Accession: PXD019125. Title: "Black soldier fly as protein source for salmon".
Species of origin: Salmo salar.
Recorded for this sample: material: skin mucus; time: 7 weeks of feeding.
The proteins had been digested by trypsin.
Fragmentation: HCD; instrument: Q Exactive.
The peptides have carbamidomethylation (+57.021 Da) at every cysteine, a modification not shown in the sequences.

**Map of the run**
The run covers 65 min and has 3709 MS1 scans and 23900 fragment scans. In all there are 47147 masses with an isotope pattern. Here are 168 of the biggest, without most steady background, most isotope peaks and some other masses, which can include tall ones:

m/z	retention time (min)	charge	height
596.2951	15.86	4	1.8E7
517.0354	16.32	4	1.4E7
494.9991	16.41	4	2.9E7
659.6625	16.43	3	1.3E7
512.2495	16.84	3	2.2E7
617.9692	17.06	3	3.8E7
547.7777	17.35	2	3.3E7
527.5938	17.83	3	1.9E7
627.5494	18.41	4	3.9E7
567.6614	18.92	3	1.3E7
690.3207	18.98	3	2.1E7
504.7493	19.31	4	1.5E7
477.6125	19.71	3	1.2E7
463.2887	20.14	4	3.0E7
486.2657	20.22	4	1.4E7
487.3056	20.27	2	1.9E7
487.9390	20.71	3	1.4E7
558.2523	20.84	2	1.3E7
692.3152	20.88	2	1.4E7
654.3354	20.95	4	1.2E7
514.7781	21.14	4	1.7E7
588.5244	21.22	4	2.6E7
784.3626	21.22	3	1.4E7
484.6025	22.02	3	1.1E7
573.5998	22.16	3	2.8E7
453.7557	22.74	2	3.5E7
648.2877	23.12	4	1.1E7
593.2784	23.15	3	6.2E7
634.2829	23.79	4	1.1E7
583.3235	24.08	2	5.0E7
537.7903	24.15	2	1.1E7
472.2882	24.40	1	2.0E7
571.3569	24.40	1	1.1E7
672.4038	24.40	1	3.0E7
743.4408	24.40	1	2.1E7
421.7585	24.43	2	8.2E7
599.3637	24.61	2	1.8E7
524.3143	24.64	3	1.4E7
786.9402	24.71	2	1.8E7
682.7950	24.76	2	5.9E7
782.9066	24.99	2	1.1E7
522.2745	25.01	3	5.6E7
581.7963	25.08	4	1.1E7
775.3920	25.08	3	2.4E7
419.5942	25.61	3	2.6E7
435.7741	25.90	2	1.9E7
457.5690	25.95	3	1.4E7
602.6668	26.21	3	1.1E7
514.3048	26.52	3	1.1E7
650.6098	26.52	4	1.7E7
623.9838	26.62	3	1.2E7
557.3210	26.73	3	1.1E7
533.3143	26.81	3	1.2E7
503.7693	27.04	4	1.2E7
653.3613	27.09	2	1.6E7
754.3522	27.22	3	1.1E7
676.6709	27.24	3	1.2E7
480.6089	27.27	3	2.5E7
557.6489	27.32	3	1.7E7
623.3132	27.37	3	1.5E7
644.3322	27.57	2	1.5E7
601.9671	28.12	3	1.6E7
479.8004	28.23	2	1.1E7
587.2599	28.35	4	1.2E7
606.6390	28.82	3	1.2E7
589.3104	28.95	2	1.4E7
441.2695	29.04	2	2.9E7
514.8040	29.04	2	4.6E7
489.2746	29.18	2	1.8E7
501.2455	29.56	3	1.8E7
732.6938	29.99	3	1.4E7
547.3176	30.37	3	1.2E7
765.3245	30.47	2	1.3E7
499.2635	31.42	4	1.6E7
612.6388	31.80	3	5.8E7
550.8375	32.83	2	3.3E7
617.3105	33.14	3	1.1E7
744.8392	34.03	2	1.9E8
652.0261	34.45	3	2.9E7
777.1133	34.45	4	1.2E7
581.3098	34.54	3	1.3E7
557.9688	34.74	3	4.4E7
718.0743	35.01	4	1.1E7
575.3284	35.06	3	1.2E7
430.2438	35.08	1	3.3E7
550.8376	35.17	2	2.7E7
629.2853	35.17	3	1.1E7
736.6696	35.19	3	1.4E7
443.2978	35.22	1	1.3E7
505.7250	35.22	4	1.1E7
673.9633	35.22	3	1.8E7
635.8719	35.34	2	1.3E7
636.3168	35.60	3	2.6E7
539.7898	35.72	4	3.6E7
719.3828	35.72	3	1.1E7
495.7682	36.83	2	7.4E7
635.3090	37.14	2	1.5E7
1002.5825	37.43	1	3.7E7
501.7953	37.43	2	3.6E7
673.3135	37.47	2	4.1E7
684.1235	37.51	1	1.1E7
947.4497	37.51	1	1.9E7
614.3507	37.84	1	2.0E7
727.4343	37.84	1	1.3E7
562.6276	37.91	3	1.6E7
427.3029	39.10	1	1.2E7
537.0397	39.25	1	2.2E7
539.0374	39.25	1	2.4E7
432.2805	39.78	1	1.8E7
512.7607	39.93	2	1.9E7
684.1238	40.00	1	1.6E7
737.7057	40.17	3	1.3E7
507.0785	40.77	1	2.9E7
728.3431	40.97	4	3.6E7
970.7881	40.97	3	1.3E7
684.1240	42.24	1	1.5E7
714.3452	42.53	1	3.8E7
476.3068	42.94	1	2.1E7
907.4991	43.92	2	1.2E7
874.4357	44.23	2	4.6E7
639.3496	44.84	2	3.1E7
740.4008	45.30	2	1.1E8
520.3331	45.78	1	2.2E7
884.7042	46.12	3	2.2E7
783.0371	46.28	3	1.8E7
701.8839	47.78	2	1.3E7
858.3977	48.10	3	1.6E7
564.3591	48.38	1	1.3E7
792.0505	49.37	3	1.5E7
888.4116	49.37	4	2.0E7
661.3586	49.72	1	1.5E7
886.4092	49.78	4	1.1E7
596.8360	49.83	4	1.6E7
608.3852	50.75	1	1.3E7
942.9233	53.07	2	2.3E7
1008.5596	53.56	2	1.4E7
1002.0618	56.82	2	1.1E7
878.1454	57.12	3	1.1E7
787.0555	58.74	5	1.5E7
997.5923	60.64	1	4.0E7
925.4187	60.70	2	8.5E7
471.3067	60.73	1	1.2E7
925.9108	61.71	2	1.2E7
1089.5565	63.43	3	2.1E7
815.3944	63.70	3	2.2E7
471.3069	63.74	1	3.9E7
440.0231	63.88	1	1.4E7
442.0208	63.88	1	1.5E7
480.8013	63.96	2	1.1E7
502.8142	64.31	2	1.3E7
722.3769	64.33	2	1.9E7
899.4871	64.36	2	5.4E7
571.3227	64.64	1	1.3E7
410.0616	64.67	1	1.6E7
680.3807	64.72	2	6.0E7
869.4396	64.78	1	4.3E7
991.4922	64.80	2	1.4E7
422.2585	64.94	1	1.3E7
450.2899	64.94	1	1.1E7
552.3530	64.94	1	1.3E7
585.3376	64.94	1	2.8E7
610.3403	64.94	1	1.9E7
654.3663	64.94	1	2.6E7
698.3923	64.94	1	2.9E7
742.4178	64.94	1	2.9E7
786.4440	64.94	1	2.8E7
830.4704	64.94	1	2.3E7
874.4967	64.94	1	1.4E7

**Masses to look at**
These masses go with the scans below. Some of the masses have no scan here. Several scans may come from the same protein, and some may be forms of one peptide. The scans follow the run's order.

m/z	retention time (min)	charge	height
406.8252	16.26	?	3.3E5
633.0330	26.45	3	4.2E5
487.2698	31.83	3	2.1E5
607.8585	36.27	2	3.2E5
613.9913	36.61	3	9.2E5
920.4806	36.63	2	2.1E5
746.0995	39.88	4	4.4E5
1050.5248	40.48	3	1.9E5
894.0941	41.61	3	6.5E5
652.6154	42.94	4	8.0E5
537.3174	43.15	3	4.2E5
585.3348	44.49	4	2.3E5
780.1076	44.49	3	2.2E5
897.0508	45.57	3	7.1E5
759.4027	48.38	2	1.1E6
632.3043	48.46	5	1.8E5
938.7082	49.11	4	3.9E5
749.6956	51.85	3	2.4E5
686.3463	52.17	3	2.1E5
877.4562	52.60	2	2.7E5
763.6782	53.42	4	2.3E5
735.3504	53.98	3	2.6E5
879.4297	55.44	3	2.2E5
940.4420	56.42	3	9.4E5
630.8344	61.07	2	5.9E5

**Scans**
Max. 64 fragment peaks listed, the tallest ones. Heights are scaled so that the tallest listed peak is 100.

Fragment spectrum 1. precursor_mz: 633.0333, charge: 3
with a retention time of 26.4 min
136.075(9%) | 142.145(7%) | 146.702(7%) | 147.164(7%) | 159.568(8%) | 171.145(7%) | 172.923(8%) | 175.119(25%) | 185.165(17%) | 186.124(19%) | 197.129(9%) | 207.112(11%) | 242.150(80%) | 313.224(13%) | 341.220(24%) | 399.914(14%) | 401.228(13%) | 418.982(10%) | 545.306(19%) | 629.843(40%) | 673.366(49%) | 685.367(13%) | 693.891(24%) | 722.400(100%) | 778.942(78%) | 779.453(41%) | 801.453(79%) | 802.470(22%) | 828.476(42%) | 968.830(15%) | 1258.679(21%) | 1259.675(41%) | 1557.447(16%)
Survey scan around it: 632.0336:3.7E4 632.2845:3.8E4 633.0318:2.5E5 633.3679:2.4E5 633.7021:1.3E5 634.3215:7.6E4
Assignments: y1 175.119; internal-GK 186.124; b3 242.150; a4 313.224; b4 341.220; y4 545.306; y11++ 629.843; y5 673.366; y12++ 693.891; y13++ 722.400; y14++ 778.942; y6 801.453; y15++ 828.476; y11 1258.679
Suggested sequence: AGLVIGKGGETIKQLQER (prob. 0.99)
Protein: Far upstream element-binding protein 1 isoform X1 (fubp1, A0A1S3M0V1)

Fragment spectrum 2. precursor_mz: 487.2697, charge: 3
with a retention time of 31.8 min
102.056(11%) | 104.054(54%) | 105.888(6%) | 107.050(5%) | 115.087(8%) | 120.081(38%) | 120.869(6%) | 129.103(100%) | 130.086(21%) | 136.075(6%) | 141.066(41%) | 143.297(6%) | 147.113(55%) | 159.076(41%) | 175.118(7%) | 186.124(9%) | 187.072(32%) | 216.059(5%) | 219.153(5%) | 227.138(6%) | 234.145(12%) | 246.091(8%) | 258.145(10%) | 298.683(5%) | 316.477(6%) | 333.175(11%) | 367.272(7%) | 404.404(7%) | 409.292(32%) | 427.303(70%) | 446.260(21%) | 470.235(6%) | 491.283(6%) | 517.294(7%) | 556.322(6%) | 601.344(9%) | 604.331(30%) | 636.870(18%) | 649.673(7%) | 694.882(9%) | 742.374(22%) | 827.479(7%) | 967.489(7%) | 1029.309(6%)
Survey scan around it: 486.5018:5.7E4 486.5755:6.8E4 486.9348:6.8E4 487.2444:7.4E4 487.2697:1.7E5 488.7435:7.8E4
Assignments: imm(E) 102.056; y1-H2O 129.103; y1-NH3 130.086; y1 147.113; a2 159.076; b2 187.072; y2-H2O 258.145; y3 333.175; y4 446.260; y5 517.294; y11++ 601.344; y6 604.331; y12++ 636.870; b7 742.374
Suggested sequence: ADALRQSLSALGEK at M+1 (prob. 0.99)
Protein: Alanine--tRNA ligase (SYAC, B5X2C6)

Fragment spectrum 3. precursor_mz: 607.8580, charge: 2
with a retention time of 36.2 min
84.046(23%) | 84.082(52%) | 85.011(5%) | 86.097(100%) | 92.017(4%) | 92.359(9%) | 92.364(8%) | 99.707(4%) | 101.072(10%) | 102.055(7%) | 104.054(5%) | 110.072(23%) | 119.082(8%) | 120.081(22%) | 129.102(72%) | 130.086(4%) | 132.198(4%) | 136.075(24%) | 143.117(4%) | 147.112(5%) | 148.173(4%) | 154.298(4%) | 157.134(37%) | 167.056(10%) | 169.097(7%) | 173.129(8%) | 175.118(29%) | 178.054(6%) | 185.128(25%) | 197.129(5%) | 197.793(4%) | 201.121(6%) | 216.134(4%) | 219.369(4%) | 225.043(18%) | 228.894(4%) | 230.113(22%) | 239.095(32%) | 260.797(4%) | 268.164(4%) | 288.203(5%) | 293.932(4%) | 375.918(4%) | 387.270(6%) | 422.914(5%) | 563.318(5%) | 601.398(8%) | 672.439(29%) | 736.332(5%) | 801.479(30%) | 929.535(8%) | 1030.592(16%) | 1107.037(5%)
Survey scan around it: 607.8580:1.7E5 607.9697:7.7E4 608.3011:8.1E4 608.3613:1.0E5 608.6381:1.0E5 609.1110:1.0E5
Assignments: imm(E-H2O) 84.046; imm(L/I) 86.097; imm(Q) 101.072; imm(E) 102.055; a2 157.134; y1 175.118; b2 185.128; b3-H2O 268.164; y2 288.203; y3 387.270; y5 601.398; y6 672.439; y7 801.479; y8 929.535; y9 1030.592
Suggested sequence: ALTQEATLVLR (prob. 0.99)
Protein: Pseudouridine-5'-phosphatase (HDD1A, B5XA20)

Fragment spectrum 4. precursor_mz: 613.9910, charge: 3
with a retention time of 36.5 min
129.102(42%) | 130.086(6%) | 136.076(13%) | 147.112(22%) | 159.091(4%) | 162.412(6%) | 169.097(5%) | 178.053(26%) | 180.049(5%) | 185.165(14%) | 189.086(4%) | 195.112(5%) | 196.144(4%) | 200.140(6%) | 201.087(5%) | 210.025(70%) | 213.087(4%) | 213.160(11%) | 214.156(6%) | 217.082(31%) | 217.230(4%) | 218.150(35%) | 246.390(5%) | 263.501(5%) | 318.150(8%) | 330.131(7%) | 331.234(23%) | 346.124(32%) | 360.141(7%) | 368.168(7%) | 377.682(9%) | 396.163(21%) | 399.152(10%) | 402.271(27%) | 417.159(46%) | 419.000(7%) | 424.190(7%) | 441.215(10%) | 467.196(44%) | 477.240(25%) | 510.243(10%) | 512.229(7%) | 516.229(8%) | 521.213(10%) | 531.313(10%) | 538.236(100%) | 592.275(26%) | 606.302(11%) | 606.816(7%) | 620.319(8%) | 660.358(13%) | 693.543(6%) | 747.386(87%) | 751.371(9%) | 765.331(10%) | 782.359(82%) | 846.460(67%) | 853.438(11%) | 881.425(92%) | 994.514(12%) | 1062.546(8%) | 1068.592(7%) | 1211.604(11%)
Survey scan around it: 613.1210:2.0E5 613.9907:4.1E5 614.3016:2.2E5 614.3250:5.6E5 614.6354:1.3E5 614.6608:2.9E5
Assignments: y1-H2O 129.102; y1-NH3 130.086; y1 147.112; internal-AP 169.097; internal-VI-CO 185.165; internal-SE-CO 189.086; y2-H2O 200.140; internal-EA 201.087; internal-VI 213.160; internal-SE 217.082; y2 218.150; b7++ 318.150; internal-EEA 330.131; y3 331.234; internal-SEE 346.124; a4 368.168; b4 396.163; y4 402.271; internal-SEEA 417.159; b9++ 441.215; b5 467.196; a6 510.243; b6-NH3 521.213; y5 531.313; b6 538.236; y6 660.358; y7 747.386; b8-NH3 765.331; b8 782.359; y8 846.460; b9 881.425; b10 994.514
Suggested sequence: NSGHAAPFVIVSEEAIAK (prob. 0.99)
Protein: Alanine--tRNA ligase (SYAC, B5X2C6)

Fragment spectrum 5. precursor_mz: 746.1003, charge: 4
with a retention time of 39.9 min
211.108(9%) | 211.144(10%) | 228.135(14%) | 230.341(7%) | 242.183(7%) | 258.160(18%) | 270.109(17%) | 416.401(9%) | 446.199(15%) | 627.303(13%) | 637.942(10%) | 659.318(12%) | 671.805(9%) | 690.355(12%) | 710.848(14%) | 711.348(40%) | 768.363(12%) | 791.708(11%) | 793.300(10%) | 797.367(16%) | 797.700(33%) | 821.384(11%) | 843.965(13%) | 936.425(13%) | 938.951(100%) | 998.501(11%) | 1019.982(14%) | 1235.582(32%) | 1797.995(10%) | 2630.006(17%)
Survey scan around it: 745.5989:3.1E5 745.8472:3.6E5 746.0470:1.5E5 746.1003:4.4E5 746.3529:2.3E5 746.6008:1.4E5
Assignments: internal-PL 211.144; internal-VQ 228.135; b3-H2O 270.109; y7 690.355; y15++ 710.848; y15++ iso1 711.348; y16++ 768.363; y8 821.384; y9 936.425; y19++ 938.951; y13 1235.582
Suggested sequence: ASEWVQELCPLMDGKGGGKDMSAQATGR at M+2 (prob. 0.90)
Protein: Alanine--tRNA ligase (SYAC, B5X2C6)

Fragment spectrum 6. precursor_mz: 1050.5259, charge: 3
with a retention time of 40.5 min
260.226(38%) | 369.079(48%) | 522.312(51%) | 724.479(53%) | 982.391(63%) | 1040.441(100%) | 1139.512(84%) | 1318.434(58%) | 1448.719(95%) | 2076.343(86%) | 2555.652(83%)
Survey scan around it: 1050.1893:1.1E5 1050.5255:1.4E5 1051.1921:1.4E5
Assignments: y10 1040.441; y11 1139.512; y14 1448.719
Suggested sequence: VLEKTKEMIDSSPNQPLVVMEMESGASAK at M+1 (prob. 0.60); alternatively something unlisted (prob. 0.40)
Protein: Alanine--tRNA ligase (SYAC, B5X2C6), if the peptide is right

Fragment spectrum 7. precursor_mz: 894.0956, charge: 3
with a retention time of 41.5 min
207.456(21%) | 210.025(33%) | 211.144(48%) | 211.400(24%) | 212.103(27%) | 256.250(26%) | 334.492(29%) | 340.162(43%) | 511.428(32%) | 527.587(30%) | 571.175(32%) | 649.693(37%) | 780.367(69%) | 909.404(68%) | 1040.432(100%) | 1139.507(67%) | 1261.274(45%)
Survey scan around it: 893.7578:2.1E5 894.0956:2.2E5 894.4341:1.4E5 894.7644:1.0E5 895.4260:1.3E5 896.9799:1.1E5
Assignments: internal-PL 211.144; internal-PN 212.103; internal-PNQ 340.162; y8 780.367; y9 909.404; y10 1040.432; y11 1139.507
Suggested sequence: TKEMIDSSPNQPLVVMEMESGASAK at M+1 (prob. 0.60); alternatively something unlisted (prob. 0.40)
Protein: Alanine--tRNA ligase (SYAC, B5X2C6), if the peptide is right

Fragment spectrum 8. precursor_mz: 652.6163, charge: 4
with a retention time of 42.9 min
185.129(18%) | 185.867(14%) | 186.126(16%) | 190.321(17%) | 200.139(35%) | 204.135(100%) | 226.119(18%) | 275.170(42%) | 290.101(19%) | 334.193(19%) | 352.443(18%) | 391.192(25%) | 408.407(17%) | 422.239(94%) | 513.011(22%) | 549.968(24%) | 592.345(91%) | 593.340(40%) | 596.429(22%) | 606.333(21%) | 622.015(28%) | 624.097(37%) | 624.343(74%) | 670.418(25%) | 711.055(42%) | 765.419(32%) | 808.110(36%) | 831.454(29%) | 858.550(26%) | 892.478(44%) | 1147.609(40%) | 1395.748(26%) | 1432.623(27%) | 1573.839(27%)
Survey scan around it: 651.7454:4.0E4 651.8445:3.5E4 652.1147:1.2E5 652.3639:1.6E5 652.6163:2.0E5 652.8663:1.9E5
Assignments: no assignments
Suggested sequence: no peptide assigned

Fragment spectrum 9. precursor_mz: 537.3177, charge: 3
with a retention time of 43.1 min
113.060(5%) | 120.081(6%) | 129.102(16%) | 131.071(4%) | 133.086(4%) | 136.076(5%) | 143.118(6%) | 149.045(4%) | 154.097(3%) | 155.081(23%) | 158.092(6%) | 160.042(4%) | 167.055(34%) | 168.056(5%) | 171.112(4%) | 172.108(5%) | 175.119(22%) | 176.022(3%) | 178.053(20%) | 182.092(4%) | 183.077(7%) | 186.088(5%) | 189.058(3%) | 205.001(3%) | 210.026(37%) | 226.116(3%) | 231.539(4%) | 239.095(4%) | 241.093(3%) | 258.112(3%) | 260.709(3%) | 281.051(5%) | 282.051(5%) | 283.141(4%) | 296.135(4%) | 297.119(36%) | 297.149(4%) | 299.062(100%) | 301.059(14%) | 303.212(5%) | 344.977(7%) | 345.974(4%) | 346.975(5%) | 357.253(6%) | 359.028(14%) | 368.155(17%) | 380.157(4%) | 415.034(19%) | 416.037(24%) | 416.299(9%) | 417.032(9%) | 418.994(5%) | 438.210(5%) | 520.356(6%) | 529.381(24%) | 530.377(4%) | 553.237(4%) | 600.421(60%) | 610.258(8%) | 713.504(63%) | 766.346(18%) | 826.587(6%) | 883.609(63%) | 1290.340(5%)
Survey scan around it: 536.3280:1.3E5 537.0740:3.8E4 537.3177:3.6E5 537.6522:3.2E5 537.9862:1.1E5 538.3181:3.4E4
Assignments: internal-GI-CO 143.118; y1-NH3 158.092; internal-GI 171.112; a2 172.108; y1 175.119; b2-H2O 182.092; b2-NH3 183.077; internal-AN 186.088; b3-H2O 296.135; b3-NH3 297.119; y2 303.212; y6++ 357.253; b4-NH3 368.155; y3 416.299; b5-H2O 438.210; y10++ 520.356; y4 529.381; b6-H2O 553.237; y5 600.421; b7-H2O 610.258; y6 713.504; b9-H2O 766.346; y7 826.587; y8 883.609
Suggested sequence: QANAADGVGIIALLKR (prob. 0.99)
Protein: ADP-sugar pyrophosphatase (NUDT5, B9ENC1)

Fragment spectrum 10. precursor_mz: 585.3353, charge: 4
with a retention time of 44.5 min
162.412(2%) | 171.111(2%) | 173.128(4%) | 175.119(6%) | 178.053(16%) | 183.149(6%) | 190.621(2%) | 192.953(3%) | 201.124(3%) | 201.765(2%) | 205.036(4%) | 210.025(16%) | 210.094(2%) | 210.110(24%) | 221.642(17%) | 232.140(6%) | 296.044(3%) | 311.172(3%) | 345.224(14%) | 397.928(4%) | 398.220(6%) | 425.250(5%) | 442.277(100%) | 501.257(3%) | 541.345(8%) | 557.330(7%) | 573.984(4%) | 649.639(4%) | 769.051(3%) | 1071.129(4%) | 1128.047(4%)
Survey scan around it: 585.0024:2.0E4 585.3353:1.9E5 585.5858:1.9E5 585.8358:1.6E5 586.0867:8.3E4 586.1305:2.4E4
Assignments: internal-GI 171.111; a2 173.128; y1 175.119; b2 201.124; y4++ 221.642; y2 232.140; y3 345.224; y4-NH3 425.250; y4 442.277; y5 541.345; b5 557.330
Suggested sequence: ISVKEPMQTGIKAVDSLVPIGR (prob. 0.90)
Protein: a variant or close relative of ATP synthase subunit alpha (ATPA, B5X195)

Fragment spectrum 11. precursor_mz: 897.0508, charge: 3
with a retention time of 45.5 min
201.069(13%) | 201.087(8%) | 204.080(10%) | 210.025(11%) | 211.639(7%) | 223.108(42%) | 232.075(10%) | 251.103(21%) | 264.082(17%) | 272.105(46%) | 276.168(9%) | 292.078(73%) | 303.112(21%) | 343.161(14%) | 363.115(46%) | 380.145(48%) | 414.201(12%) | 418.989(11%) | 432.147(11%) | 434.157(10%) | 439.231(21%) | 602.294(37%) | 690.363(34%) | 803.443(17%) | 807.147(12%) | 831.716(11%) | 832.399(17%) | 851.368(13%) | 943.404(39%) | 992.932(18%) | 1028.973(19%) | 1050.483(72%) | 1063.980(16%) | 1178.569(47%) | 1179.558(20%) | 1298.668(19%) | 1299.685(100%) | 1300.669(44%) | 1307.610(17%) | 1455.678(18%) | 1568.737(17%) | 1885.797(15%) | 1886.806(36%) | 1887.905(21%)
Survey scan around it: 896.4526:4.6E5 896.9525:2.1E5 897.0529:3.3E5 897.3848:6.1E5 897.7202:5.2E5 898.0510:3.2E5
Assignments: internal-AE 201.087; internal-CA-CO 204.080; internal-CA 232.075; a2 264.082; y2 276.168; b2 292.078; internal-CAA 303.112; internal-AAEA 343.161; b3 363.115; b4 434.157; y3 439.231; y4 602.294; y6 832.399; y15++ 943.404; y16++ 992.932; y8 1050.483; y18++ 1063.980; y9 1178.569; y10 1307.610; y12 1568.737; y15 1885.797
Suggested sequence: MCAAEAAVSDDNFEKSMMVYYTR (prob. 0.99)
Protein: Albumin 2 (alb2, Q03156)

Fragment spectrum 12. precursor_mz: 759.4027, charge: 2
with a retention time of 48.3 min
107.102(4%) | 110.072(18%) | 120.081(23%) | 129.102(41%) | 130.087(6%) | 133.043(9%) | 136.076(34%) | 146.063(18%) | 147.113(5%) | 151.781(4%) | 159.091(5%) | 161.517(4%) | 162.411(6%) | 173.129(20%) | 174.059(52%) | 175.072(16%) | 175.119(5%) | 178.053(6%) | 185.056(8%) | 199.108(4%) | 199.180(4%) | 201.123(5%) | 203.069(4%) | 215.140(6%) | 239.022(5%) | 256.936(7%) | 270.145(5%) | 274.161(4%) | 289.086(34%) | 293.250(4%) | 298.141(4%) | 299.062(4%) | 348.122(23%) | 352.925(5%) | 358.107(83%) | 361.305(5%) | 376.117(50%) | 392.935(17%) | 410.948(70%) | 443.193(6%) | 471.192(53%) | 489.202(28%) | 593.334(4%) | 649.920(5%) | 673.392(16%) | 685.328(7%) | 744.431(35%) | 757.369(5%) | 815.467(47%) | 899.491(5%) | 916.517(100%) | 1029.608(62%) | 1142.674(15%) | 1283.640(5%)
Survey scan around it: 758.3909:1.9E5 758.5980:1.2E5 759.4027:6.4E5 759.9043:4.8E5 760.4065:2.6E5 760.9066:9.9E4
Assignments: y1-H2O 129.102; y1-NH3 130.087; a1 146.063; y1 147.113; internal-SL-CO 173.129; b1 174.059; internal-SL 201.123; internal-LT 215.140; b2 289.086; a3 348.122; b3-H2O 358.107; b3 376.117; b4-H2O 471.192; b4 489.202; y5 673.392; b6-H2O 685.328; y6 744.431; y7 815.467; y8-NH3 899.491; y8 916.517; y9 1029.608; y10 1142.674
Suggested sequence: (ac)-MDSLLTAAQIREK (prob. 0.99)
Protein: Alanine--tRNA ligase (SYAC, B5X2C6)

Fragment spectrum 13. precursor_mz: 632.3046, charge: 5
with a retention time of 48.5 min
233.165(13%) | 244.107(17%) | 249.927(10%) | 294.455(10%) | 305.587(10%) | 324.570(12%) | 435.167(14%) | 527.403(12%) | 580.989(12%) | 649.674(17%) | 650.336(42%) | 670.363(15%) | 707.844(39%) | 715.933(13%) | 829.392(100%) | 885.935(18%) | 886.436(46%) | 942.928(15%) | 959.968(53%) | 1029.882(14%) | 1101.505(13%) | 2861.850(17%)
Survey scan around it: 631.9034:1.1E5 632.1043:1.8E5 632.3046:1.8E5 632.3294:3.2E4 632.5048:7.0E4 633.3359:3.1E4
Assignments: internal-GW 244.107; b4-NH3 435.167; y11++ 650.336; y6 670.363; y12++ 707.844; y14++ 829.392; y15++ 885.935; y15++ iso1 886.436
Suggested sequence: QGHEPPTFTGWFLGWDTARWDSHTVAR at M+2 (prob. 0.60); alternatively something unlisted (prob. 0.40)
Protein: Scinderin (LOC106570315, A0A1S3M4U3), if the peptide is right

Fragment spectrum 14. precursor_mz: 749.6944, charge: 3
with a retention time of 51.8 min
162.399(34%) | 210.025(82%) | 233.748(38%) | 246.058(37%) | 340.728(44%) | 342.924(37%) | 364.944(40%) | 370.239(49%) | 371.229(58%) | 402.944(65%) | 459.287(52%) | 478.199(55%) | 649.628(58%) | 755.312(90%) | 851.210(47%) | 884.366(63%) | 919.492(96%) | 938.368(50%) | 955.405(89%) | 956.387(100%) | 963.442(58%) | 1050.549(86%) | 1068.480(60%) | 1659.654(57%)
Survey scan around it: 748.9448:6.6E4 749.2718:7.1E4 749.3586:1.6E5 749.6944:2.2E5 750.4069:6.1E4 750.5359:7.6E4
Assignments: y3-NH3 371.229; y4 459.287; b8++ 478.199; b6 755.312; b7 884.366; y8 919.492; b8-NH3 938.368; b8 955.405; y9 1050.549; b9 1068.480
Suggested sequence: NTHCIEEALQMANQFAQLK at M+1 (prob. 0.90)
Protein: Alanine--tRNA ligase (SYAC, B5X2C6)

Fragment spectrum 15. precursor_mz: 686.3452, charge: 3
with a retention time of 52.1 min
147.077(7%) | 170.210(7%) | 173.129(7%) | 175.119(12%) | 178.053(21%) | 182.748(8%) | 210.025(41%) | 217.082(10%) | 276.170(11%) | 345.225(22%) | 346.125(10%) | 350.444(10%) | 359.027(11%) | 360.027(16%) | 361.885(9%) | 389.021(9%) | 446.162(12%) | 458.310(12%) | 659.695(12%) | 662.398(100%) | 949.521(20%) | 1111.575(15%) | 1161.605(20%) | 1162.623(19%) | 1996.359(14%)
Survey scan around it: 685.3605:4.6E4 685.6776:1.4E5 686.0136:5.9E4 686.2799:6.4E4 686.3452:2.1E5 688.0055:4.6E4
Assignments: a2 147.077; y1 175.119; internal-SE 217.082; internal-FK 276.170; y3 345.225; internal-SEE 346.125; y4 458.310; y6 662.398; y9 949.521; y11 1161.605
Suggested sequence: SSSEEFKVPDGMVGFIIGR at M+2 (prob. 0.90)
Protein: Far upstream element-binding protein 1 isoform X1 (fubp1, A0A1S3M0V1)

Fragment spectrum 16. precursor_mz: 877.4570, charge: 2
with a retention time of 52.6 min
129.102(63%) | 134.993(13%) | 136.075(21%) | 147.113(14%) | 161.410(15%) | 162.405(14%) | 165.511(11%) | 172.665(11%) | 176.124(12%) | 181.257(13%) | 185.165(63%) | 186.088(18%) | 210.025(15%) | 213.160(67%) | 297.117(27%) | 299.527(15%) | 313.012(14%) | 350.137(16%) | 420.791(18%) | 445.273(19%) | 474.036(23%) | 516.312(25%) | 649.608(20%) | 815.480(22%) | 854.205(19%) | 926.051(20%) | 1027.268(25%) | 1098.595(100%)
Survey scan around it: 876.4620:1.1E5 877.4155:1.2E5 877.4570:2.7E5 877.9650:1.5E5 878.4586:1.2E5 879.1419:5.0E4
Assignments: y1-H2O 129.102; y1 147.113; a2 185.165; internal-GQ 186.088; b2 213.160; y5 445.273; y6 516.312; y8 815.480; y11 1098.595
Suggested sequence: IVEGQEPADLWAALGGK (prob. 0.90)
Protein: Scinderin (LOC106570315, A0A1S3M4U3)

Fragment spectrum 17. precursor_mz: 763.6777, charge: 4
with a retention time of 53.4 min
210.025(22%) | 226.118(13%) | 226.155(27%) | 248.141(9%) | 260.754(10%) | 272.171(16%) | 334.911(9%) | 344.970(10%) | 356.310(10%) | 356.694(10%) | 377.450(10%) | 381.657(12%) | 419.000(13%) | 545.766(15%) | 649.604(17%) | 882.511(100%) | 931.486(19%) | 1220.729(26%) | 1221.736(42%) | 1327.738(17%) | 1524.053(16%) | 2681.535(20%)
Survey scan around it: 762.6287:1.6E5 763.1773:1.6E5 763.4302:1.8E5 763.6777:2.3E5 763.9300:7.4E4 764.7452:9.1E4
Assignments: y2 272.171; y8 882.511; y11 1220.729; y11 iso1 1221.736
Suggested sequence: SPQYPAFLHPEAPAPLLPKIPALLSEPR at M+2 (prob. 0.60); alternatively something unlisted (prob. 0.40)
Protein: Drebrin-like protein B (LOC106567986, A0A1S3LS67), if the peptide is right

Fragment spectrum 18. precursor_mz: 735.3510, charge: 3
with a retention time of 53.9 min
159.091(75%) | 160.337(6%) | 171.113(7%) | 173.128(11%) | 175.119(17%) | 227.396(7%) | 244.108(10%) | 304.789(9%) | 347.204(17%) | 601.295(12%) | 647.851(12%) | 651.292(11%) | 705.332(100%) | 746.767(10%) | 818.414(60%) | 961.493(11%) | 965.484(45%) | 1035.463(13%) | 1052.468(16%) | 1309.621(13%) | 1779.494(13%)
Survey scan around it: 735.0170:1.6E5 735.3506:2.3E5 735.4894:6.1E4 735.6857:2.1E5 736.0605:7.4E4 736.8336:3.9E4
Assignments: imm(W) 159.091; internal-LG 171.113; y1 175.119; internal-GW 244.108; y3 347.204; internal-PPTFTG 601.295; y6 705.332; y7 818.414; y8 965.484; y11 1309.621
Suggested sequence: QGHEPPTFTGWFLGWDTAR at M+1 (prob. 0.90)
Protein: Scinderin (LOC106570315, A0A1S3M4U3)

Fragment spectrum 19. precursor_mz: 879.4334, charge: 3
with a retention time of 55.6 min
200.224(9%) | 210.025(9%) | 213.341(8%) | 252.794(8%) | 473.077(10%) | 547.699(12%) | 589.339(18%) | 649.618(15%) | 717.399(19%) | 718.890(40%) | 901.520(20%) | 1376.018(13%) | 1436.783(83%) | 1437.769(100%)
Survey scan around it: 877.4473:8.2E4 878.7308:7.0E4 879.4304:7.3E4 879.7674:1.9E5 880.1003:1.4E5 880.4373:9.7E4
Assignments: y6 589.339; y7 717.399; y13++ 718.890; y9 901.520; y13 1436.783
Suggested sequence: MSNYDTDLFIPYFQAIQKGTGAR (prob. 0.60); alternatively something unlisted (prob. 0.40)
Protein: Alanine--tRNA ligase (SYAC, B5X2C6), if the peptide is right

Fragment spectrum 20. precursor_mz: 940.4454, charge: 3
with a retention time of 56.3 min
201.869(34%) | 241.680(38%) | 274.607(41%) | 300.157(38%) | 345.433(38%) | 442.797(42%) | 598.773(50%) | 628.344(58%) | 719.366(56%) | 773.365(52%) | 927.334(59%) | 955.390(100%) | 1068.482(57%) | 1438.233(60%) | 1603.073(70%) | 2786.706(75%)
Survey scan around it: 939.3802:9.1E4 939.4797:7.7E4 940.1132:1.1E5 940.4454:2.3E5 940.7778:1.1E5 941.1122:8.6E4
Assignments: b10++ 598.773; y6 719.366; b8 955.390; b9 1068.482
Suggested sequence: NTHCIEEALQMANQFAQLKLSENE at M+1 (prob. 0.60); alternatively something unlisted (prob. 0.40)
Protein: Alanine--tRNA ligase (SYAC, B5X2C6), if the peptide is right

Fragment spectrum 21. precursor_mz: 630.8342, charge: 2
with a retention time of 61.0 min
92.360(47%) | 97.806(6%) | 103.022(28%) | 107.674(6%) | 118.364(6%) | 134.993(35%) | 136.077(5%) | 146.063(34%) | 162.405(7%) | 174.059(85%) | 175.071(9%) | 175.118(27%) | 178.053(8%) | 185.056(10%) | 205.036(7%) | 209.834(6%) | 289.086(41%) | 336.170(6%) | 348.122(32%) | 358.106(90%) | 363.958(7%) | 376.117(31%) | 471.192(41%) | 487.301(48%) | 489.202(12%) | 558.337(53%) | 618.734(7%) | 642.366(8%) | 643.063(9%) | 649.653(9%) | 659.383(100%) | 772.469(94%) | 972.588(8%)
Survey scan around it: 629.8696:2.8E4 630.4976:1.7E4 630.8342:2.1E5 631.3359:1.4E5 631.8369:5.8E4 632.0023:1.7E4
Relative to scan 12, the neutral mass is about 257.14 Da lighter. Recurring here: that scan's b1, b2, b3 and b4. Moved by the same mass: scan 12's y6 to 487.301 (y4 here), y7 to 558.337 (y5 here), y8 to 659.383 (y6 here), y9 to 772.469 (y7 here).
Assignments: a1 146.063; b1 174.059; y1 175.118; b2 289.086; a3 348.122; b3-H2O 358.106; b3 376.117; b4-H2O 471.192; y4 487.301; b4 489.202; y5 558.337; y6 659.383; y7 772.469; y9 972.588
Suggested sequence: (ac)-MDSLLTAAQIR (prob. 0.99)
Protein: Alanine--tRNA ligase (SYAC, B5X2C6)

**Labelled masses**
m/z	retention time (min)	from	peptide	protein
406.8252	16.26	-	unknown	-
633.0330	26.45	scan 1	AGLVIGKGGETIKQLQER	fubp1
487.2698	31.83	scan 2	ADALRQSLSALGEK at M+1	SYAC
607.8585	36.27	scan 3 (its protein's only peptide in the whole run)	ALTQEATLVLR	HDD1A (rests on one peptide)
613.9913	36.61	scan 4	NSGHAAPFVIVSEEAIAK	SYAC
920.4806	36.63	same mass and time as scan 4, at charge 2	NSGHAAPFVIVSEEAIAK	SYAC
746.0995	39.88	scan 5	ASEWVQELCPLMDGKGGGKDMSAQATGR at M+2	SYAC
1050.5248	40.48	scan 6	VLEKTKEMIDSSPNQPLVVMEMESGASAK at M+1 (uncertain)	SYAC, if the peptide is right
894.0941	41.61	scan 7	TKEMIDSSPNQPLVVMEMESGASAK at M+1 (uncertain)	SYAC, if the peptide is right
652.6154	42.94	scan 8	unknown	-
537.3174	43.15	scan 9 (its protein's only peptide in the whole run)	QANAADGVGIIALLKR	NUDT5 (rests on one peptide)
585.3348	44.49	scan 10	ISVKEPMQTGIKAVDSLVPIGR	a variant or close relative of ATPA
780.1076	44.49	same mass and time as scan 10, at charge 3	ISVKEPMQTGIKAVDSLVPIGR	a variant or close relative of ATPA
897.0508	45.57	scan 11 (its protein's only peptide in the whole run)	MCAAEAAVSDDNFEKSMMVYYTR	alb2 (rests on one peptide)
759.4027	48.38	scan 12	(ac)-MDSLLTAAQIREK	SYAC
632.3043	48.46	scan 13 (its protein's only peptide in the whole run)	QGHEPPTFTGWFLGWDTARWDSHTVAR at M+2 (uncertain)	Scinderin (A0A1S3M4U3), if the peptide is right (rests on one peptide)
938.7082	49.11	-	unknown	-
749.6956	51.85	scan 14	NTHCIEEALQMANQFAQLK at M+1	SYAC
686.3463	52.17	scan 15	SSSEEFKVPDGMVGFIIGR at M+2	fubp1
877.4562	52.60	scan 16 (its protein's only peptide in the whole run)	IVEGQEPADLWAALGGK	Scinderin (A0A1S3M4U3) (rests on one peptide)
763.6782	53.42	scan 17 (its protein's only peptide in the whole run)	SPQYPAFLHPEAPAPLLPKIPALLSEPR at M+2 (uncertain)	Drebrin-like protein B (A0A1S3LS67), if the peptide is right (rests on one peptide)
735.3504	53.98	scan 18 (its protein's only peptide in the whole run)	QGHEPPTFTGWFLGWDTAR at M+1	Scinderin (A0A1S3M4U3) (rests on one peptide)
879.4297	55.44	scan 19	MSNYDTDLFIPYFQAIQKGTGAR (uncertain)	SYAC, if the peptide is right
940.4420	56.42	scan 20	NTHCIEEALQMANQFAQLKLSENE at M+1 (uncertain)	SYAC, if the peptide is right
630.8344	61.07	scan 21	(ac)-MDSLLTAAQIR	SYAC

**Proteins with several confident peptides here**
- Scans 1 and 15: 2 peptides of Far upstream element-binding protein 1 isoform X1 (fubp1, A0A1S3M0V1). These scans cover residues 112-130 and 211-228 of its 694 residues.
- Scans 2, 4, 5, 12, 14 and 21: 6 peptides of Alanine--tRNA ligase (SYAC, B5X2C6). These scans cover residues 1-13, 730-747, 767-780 and 916-962 of its 967 residues. Scans 6, 7, 19 and 20 may belong here too.
- Scans 16 and 18: 2 peptides of Scinderin (LOC106570315, A0A1S3M4U3). These scans cover residues 578-594 and 693-711 of its 726 residues. Scan 13 may belong here too.